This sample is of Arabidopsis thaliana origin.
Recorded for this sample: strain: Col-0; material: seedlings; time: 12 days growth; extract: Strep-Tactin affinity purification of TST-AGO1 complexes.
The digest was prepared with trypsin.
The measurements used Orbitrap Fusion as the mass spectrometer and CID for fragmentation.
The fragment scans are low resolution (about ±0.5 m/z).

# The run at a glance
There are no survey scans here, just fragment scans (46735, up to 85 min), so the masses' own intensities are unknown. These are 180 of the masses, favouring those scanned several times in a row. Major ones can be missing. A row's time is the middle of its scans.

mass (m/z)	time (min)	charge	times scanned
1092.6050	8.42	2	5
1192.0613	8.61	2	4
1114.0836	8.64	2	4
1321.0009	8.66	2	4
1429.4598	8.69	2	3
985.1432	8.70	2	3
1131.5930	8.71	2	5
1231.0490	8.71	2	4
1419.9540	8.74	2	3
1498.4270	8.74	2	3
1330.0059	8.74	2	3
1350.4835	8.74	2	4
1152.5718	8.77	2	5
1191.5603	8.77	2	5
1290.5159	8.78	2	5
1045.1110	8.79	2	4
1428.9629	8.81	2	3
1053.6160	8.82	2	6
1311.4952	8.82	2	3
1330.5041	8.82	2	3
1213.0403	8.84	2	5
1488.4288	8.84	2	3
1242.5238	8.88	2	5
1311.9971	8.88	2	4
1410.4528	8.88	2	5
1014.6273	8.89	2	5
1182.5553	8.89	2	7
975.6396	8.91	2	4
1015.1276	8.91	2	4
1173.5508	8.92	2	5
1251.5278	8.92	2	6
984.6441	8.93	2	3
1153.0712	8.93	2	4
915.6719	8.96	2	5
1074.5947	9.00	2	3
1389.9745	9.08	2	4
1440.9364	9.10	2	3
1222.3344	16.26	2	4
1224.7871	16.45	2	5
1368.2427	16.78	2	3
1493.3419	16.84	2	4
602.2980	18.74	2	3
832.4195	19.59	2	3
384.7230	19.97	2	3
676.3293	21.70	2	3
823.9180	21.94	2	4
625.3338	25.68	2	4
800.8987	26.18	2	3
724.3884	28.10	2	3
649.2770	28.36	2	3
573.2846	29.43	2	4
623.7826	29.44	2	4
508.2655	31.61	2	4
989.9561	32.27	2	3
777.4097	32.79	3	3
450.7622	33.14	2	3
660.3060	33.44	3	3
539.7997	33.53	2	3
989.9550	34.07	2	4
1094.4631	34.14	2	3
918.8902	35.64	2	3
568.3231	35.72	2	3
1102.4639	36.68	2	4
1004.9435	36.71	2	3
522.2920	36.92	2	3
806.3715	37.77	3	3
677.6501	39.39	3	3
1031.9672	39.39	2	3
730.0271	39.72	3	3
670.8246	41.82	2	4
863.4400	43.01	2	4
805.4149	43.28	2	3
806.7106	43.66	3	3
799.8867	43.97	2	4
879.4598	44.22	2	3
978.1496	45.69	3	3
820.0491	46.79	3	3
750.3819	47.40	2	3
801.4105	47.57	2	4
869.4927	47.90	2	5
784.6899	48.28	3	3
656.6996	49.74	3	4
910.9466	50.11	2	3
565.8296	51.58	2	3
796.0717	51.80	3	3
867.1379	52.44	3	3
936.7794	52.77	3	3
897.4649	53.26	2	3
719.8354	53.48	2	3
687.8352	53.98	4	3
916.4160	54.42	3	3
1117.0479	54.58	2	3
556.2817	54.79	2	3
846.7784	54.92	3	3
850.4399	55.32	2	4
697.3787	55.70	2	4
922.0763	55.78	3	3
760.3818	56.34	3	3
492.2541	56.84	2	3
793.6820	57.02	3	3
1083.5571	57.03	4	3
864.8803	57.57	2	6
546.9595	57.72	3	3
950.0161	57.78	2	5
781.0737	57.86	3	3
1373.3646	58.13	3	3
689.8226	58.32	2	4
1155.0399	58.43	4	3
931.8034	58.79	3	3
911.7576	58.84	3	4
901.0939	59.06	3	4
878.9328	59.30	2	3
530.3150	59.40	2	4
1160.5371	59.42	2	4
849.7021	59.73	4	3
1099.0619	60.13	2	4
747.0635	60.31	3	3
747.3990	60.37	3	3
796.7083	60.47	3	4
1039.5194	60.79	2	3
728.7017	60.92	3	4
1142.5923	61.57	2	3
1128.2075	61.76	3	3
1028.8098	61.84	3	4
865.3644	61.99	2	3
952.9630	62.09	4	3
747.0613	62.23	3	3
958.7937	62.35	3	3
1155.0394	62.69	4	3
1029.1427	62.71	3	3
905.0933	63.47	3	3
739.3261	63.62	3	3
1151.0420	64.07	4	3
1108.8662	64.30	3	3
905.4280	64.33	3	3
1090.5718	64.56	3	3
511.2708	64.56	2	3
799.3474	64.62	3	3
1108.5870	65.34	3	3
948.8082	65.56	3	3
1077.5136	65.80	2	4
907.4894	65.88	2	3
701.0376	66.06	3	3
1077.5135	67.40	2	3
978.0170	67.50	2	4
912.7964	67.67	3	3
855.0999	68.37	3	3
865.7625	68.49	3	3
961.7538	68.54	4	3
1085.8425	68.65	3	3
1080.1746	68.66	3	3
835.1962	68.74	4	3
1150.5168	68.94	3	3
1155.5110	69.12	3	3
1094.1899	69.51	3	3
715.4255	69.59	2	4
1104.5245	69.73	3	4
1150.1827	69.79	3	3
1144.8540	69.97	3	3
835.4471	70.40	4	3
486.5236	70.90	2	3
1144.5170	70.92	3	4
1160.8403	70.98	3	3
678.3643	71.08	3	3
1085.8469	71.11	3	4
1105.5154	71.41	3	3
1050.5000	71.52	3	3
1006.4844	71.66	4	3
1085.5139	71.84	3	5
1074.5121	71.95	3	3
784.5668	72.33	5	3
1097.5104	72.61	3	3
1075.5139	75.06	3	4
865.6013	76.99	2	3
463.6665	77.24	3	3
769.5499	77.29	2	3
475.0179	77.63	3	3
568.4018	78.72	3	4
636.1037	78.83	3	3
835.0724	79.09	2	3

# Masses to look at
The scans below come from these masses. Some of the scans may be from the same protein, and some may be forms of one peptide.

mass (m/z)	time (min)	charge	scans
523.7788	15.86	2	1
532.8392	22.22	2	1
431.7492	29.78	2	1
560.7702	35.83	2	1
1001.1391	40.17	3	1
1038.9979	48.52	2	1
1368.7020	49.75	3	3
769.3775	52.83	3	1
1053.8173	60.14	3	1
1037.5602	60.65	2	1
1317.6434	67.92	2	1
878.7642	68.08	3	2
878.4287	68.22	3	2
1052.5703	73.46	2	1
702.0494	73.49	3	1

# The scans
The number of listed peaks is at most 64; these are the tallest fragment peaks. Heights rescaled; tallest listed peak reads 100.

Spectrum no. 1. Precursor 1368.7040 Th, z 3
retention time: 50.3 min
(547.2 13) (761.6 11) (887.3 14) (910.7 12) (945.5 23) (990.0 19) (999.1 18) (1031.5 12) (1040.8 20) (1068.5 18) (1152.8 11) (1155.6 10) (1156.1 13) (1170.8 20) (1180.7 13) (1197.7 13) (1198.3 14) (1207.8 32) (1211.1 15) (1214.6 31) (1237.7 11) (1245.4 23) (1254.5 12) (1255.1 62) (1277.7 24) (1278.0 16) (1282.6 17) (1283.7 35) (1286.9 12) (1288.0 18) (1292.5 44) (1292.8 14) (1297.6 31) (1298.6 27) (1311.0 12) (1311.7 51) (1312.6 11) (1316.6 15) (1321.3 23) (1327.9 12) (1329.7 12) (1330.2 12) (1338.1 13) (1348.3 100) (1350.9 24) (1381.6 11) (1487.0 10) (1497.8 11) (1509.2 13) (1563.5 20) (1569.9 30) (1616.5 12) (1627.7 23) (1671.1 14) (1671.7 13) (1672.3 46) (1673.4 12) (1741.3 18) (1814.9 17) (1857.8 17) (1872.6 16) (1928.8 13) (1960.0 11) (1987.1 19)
Matched peaks: -
Suggested sequence: no reliable match

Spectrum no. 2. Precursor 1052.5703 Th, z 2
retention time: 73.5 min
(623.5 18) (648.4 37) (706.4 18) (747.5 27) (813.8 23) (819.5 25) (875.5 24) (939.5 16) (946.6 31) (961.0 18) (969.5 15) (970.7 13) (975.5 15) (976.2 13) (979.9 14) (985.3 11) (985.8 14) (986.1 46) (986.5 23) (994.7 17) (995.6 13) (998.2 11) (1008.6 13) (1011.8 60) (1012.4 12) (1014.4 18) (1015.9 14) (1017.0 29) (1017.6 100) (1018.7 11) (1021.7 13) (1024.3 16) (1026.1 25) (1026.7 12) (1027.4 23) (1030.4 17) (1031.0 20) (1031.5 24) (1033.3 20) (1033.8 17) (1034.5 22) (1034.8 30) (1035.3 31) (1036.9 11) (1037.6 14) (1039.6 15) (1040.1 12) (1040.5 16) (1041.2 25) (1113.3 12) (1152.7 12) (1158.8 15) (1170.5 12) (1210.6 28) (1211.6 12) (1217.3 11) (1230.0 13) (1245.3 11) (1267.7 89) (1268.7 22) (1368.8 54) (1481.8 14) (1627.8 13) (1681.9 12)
Matched peaks:
ion	m/z
y6	648.4
y7	747.5
y8	875.5
y9	946.6
y11	1210.6
y12	1267.7
y13	1368.8
y14	1481.8
y16	1681.9
b6	623.5
b11	1158.8
b8-H2O	819.5
b10-H2O	1039.6
y11 M+1	1211.6
y12 M+1	1268.7
Suggested sequence: IPLVEALTGYTAQVSTLDGR
Probability correct: 99%
Protein: J domain-containing protein (At3g08910, A0A384KN73)

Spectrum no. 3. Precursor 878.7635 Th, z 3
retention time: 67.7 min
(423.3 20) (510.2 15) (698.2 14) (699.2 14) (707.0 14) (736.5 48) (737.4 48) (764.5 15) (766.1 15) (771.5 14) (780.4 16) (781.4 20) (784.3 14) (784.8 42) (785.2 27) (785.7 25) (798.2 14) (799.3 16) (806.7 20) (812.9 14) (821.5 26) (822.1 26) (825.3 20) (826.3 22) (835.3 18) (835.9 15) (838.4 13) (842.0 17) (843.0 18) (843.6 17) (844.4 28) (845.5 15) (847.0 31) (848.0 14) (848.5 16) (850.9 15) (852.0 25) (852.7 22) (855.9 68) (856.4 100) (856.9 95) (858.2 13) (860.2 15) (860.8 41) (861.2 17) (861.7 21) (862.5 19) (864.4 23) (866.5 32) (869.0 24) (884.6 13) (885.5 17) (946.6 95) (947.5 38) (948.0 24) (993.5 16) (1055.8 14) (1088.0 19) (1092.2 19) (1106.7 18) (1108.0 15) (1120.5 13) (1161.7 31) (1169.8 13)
Matched peaks:
ion	m/z
y6	736.5
y8	946.6
y13^2	821.5
y14^2	885.5
b3	423.3
b4	510.2
b7	864.4
b9	1120.5
b11^2	707.0
b12^2	780.4
b13^2	844.4
b18^2	1092.2
y8 M+1	947.5
Suggested sequence: FFQSPEQQQYEFQPLPTSYLR selected as M+1
Probability correct: 90%
Protein: Gb|AAF19572.1 (Q9FF64)

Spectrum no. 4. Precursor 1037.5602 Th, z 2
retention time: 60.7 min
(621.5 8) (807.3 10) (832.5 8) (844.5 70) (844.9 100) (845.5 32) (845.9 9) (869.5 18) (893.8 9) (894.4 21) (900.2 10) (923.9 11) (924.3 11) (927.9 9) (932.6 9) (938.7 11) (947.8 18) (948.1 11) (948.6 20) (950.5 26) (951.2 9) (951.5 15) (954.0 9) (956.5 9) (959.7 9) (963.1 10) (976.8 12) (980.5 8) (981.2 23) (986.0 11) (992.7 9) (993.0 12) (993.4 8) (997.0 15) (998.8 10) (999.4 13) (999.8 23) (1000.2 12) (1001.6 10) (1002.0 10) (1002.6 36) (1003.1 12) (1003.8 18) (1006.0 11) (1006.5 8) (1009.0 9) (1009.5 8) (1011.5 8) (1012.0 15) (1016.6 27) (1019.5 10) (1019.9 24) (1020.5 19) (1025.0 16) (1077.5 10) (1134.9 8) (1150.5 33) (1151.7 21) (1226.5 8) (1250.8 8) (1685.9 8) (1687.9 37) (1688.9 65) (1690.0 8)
Matched peaks:
ion	m/z
y8	950.5
y10	1150.5
y15	1687.9
y15^2	844.9
b9	924.3
b8-H2O	807.3
a10	1009.5
y9-H2O or b10-H2O	1019.5
b10-NH3 or y9-NH3	1020.5
Suggested sequence: SVTVPINNVISPSYEEVVK
Probability correct: 60%
Protein: J domain-containing protein (At3g08910, A0A384KN73), if the peptide is right

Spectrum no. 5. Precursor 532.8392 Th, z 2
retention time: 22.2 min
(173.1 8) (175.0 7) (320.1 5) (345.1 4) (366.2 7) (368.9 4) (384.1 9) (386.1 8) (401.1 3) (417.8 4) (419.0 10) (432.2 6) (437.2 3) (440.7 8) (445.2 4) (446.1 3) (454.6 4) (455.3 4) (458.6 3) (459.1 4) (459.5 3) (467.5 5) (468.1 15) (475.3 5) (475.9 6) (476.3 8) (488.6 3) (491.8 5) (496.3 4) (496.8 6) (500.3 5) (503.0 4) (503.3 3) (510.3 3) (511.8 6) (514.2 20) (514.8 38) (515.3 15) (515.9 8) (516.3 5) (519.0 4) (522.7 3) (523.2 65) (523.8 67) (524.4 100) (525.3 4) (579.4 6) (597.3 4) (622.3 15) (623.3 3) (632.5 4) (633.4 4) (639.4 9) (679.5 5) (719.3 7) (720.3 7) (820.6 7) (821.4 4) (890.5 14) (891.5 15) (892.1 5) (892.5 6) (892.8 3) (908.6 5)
Matched peaks:
ion	m/z
y1	175.0
y3	386.1
y5	639.4
y6^2	384.1
y8^2	476.3
b5	523.2
b6	679.5
b8	890.5
y5-NH3	622.3
precursor-H2O^2	523.8
y5-NH3 M+1	623.3
Suggested sequence: IAIKPRPNR
Probability correct: 99%
Protein: Gb|AAF19572.1 (Q9FF64)

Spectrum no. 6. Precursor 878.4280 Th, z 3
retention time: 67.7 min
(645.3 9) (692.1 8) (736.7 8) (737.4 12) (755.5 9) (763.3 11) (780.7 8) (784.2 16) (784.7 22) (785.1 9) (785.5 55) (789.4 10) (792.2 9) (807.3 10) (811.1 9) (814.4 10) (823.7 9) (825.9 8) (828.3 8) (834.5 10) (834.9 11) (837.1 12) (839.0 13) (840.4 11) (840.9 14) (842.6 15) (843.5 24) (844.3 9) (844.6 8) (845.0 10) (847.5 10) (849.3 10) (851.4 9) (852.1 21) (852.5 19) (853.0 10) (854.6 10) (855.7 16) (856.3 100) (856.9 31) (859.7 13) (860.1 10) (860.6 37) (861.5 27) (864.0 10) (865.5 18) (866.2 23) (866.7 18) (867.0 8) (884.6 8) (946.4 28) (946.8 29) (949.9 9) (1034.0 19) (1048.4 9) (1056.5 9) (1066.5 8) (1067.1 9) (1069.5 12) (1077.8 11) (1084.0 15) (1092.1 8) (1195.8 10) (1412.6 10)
Matched peaks:
ion	m/z
y8	946.4
b11	1412.6
b17^2	1048.4
b18^2	1092.1
y15^2 or b15^2	949.9
Suggested sequence: FFQSPEQQQYEFQPLPTSYLR
Probability correct: 90%
Protein: Gb|AAF19572.1 (Q9FF64)

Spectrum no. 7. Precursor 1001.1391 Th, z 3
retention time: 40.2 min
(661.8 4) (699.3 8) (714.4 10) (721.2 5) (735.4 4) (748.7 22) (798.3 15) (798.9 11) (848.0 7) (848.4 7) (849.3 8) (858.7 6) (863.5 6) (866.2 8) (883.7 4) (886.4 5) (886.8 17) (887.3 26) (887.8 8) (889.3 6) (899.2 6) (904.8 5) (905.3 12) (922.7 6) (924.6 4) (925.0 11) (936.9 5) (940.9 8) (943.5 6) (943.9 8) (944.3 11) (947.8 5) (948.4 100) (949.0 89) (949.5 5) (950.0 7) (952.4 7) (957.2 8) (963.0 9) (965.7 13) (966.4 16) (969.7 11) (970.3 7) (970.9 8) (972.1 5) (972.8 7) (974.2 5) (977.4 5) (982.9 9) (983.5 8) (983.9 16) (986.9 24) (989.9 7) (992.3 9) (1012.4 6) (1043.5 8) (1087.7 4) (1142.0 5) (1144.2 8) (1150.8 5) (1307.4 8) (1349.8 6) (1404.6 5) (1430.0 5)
Matched peaks:
ion	m/z
y6	714.4
b8	924.6
b13^2	748.7
b14^2	798.3
b15^2	848.0
b16^2	905.3
b17^2	986.9
b18^2	1043.5
b20^2	1144.2
y9-NH3	1012.4
Suggested sequence: HNTAC(+57.02)PSRNETEVVVNYNSNPVDVER selected as M+1
Probability correct: 75%
Protein: Gb|AAF19572.1 (Q9FF64), if the peptide is right

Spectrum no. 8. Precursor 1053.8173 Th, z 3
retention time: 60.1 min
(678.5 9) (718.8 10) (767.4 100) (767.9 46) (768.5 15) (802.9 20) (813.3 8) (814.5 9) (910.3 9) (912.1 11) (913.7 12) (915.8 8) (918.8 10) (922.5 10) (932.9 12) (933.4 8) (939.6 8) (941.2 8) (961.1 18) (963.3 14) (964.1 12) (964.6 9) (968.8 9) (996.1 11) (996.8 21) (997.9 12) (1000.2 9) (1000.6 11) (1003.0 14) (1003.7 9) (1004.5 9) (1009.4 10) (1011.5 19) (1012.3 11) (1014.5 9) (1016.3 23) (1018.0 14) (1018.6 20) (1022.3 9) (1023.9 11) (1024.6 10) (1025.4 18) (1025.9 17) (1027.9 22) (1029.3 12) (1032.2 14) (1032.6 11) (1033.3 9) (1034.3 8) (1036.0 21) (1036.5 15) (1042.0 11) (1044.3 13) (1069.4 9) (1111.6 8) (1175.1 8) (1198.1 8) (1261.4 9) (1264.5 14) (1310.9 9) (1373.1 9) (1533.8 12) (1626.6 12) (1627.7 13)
Matched peaks:
ion	m/z
y10	1000.6
y16^2	718.8
y17	1533.8
y17^2	767.4
y18^2	802.9
y21^2	961.1
y25^2	1175.1
b9	1069.4
b15	1626.6
b15 M+1	1627.7
Suggested sequence: AIYDQYGEEGLTSQAPPPGAGGGFSDGGASFR
Probability correct: 90%
Protein: J domain-containing protein (At3g08910, A0A384KN73)

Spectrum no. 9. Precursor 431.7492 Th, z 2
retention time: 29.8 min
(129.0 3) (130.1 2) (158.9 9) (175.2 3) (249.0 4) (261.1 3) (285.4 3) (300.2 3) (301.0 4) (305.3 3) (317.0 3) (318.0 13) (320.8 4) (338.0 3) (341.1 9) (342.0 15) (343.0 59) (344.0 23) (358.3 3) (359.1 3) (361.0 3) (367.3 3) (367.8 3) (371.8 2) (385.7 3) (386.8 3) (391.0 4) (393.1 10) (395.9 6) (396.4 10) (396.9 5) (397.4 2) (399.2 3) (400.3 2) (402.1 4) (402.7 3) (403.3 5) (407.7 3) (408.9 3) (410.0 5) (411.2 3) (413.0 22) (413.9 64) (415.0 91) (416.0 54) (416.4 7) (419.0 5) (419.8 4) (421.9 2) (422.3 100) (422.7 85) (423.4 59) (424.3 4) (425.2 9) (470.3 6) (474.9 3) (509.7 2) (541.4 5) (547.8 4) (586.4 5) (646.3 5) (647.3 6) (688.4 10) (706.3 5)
Matched peaks:
ion	m/z
y3	393.1
y5^2	318.0
y6	706.3
b3	341.1
b4	470.3
b5	541.4
b6	688.4
a1	129.0
precursor-H2O^2	422.3
Suggested sequence: RALEAFR
Probability correct: 55%
Other possibilities: ARIEAFR [5%]

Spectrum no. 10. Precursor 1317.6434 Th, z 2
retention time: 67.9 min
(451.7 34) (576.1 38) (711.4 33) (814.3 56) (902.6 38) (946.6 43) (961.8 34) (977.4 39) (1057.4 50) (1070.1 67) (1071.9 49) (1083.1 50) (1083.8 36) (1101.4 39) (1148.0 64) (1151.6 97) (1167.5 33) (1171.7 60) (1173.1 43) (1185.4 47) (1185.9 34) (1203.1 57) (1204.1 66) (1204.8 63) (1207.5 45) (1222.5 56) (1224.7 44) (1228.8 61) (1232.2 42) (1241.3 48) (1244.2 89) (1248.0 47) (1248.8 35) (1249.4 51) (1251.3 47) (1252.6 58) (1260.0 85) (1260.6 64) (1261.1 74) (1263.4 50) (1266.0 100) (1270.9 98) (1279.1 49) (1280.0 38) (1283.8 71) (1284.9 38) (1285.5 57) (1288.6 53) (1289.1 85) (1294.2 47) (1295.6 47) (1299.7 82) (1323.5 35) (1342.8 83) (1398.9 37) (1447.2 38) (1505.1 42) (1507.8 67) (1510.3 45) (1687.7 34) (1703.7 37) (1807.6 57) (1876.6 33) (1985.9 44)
Matched peaks: -
Suggested sequence: no reliable match

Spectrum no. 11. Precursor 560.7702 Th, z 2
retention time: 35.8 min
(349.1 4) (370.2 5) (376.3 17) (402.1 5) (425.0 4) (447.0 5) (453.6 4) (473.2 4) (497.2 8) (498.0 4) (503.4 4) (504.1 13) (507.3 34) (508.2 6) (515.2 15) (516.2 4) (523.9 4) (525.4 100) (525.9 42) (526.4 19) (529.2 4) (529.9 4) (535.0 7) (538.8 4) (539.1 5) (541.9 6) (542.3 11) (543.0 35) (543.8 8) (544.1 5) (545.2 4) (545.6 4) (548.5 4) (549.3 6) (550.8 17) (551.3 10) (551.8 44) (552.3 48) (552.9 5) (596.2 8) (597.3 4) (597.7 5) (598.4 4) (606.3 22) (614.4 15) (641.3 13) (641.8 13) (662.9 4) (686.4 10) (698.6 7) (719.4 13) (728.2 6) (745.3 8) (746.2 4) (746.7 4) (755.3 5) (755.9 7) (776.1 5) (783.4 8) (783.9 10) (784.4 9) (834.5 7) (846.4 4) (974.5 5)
Matched peaks:
ion	m/z
y3	376.3
y4	507.3
y5	606.3
y6	719.4
y7	834.5
b4	402.1
b5	515.2
b6	614.4
b7	745.3
b8	846.4
b9	974.5
b5-H2O	497.2
b6-H2O	596.2
b7-NH3	728.2
precursor-H2O^2	551.8
y4 M+1	508.2
b5 M+1	516.2
b7 M+1	746.2
Suggested sequence: DGNDLVMTQK
Probability correct: 99%
Protein: J domain-containing protein (At3g08910, A0A384KN73)

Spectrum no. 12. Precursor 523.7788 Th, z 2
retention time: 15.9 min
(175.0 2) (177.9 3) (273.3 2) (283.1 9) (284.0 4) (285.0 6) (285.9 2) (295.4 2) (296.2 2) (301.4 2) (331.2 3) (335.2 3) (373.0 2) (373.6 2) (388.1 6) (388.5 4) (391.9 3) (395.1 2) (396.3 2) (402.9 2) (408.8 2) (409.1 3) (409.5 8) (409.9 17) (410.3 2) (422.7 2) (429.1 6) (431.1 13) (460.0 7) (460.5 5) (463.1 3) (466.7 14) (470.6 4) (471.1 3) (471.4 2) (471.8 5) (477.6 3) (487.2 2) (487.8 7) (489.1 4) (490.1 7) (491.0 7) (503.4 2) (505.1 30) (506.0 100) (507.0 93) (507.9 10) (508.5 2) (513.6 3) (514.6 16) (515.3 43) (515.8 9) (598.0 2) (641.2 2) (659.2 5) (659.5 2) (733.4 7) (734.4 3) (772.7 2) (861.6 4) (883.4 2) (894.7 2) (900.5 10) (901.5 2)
Matched peaks:
ion	m/z
y3	388.1
y4	503.4
y6	733.4
y7^2	431.1
y8^2	466.7
b4	429.1
b6	659.2
b8	900.5
b6-H2O	641.2
b8-NH3	883.4
precursor-H2O^2	514.6
y6 M+1	734.4
b8 M+1	901.5
Suggested sequence: NAKDDDLKK
Probability correct: 99%
Protein: J domain-containing protein (At3g08910, A0A384KN73)

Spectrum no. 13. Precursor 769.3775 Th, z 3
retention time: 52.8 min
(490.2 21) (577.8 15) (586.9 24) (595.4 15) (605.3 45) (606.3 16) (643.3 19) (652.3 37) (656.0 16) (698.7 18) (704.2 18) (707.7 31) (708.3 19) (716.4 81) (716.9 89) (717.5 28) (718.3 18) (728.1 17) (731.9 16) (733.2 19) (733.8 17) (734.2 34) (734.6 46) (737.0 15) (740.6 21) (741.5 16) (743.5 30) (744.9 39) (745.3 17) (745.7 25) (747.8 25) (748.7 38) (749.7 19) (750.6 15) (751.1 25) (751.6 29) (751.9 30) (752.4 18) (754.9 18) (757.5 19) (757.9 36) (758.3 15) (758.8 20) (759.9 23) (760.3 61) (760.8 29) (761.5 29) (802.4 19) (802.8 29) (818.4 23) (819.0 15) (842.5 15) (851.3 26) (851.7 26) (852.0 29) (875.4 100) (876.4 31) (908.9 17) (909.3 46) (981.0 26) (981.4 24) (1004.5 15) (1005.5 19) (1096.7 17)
Matched peaks:
ion	m/z
y5	490.2
y6	605.3
y7	704.2
y9	818.4
y10	875.4
b12^2	652.3
b13^2	716.4
b14^2	744.9
b17^2	851.7
b18^2	909.3
b20^2	981.0
y11 or y20^2	1004.5
y6 M+1	606.3
y10 M+1	876.4
Suggested sequence: VAQHYGLFTTALEGGGVDGSGNR
Probability correct: 90%
Protein: Gb|AAF19572.1 (Q9FF64)

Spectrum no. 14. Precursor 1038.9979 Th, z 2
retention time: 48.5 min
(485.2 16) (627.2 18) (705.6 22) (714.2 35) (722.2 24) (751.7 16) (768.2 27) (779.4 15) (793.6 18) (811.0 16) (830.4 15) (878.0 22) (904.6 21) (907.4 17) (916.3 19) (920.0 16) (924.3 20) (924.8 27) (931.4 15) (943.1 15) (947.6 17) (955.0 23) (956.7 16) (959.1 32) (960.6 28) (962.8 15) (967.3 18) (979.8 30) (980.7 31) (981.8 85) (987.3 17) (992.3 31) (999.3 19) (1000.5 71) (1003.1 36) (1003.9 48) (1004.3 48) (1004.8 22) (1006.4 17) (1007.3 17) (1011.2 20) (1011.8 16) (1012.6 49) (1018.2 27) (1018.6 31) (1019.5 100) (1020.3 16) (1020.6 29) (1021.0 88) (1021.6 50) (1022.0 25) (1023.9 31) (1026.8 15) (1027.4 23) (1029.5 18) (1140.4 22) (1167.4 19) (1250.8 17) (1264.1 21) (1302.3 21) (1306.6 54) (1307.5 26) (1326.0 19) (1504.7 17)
Matched peaks:
ion	m/z
y6	714.2
y9	1029.5
y11	1306.6
y13	1504.7
y17^2	981.8
y11 M+1	1307.5
Suggested sequence: NETEVVVNYNSNPVDVER
Probability correct: 90%
Protein: Gb|AAF19572.1 (Q9FF64)

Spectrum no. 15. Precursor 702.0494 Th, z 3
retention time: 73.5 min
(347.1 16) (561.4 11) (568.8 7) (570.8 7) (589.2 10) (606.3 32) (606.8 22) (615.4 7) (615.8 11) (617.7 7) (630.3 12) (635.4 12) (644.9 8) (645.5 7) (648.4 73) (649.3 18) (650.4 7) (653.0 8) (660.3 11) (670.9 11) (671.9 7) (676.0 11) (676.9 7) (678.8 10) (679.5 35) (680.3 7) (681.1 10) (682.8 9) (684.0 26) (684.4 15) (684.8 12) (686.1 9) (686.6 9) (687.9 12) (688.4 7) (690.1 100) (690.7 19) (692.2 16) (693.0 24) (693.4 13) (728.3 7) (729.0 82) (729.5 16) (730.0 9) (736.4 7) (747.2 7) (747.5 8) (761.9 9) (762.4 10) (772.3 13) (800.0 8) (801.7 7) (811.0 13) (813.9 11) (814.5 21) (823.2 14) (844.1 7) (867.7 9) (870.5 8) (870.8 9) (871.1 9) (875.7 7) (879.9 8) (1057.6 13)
Matched peaks:
ion	m/z
y3	347.1
y5	561.4
y6	648.4
y7	747.5
b7	736.4
b10	1057.6
b12^2	615.4
b13^2	679.5
b14^2	729.0
b16^2	823.2
y6-H2O	630.3
b11-H2O^2	570.8
b17-H2O^2	870.5
y11^2 or b12-H2O^2	606.3
y6 M+1	649.3
Suggested sequence: IPLVEALTGYTAQVSTLDGR
Probability correct: 90%
Protein: J domain-containing protein (At3g08910, A0A384KN73)

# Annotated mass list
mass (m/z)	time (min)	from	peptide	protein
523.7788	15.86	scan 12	NAKDDDLKK	J domain-containing protein (A0A384KN73)
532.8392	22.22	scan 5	IAIKPRPNR	Gb|AAF19572.1 (Q9FF64)
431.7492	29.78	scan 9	RALEAFR (uncertain)	-
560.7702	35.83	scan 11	DGNDLVMTQK	J domain-containing protein (A0A384KN73)
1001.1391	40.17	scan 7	HNTAC(+57.02)PSRNETEVVVNYNSNPVDVER selected as M+1 (uncertain)	Gb|AAF19572.1 (Q9FF64), if the peptide is right
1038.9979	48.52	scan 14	NETEVVVNYNSNPVDVER	Gb|AAF19572.1 (Q9FF64)
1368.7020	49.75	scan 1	unassigned	-
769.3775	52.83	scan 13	VAQHYGLFTTALEGGGVDGSGNR	Gb|AAF19572.1 (Q9FF64)
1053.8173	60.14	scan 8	AIYDQYGEEGLTSQAPPPGAGGGFSDGGASFR	J domain-containing protein (A0A384KN73)
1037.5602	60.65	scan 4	SVTVPINNVISPSYEEVVK (uncertain)	J domain-containing protein (A0A384KN73), if the peptide is right
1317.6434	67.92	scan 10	unassigned	-
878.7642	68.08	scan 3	FFQSPEQQQYEFQPLPTSYLR selected as M+1	Gb|AAF19572.1 (Q9FF64)
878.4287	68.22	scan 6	FFQSPEQQQYEFQPLPTSYLR	Gb|AAF19572.1 (Q9FF64)
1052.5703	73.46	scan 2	IPLVEALTGYTAQVSTLDGR	J domain-containing protein (A0A384KN73)
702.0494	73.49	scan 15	IPLVEALTGYTAQVSTLDGR	J domain-containing protein (A0A384KN73)

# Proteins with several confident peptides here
- Scans 2, 8, 11, 12 and 15: 4 peptides of J domain-containing protein (At3g08910, A0A384KN73). These scans cover residues 14-22, 64-95 and 232-261 of its 323 residues. Scan 4 may belong here too.
- Scans 3, 5, 6, 13 and 14: 4 peptides of Gb|AAF19572.1 (Q9FF64). These scans cover residues 38-58, 64-86, 121-129 and 198-215 of its 343 residues. Scan 7 may belong here too.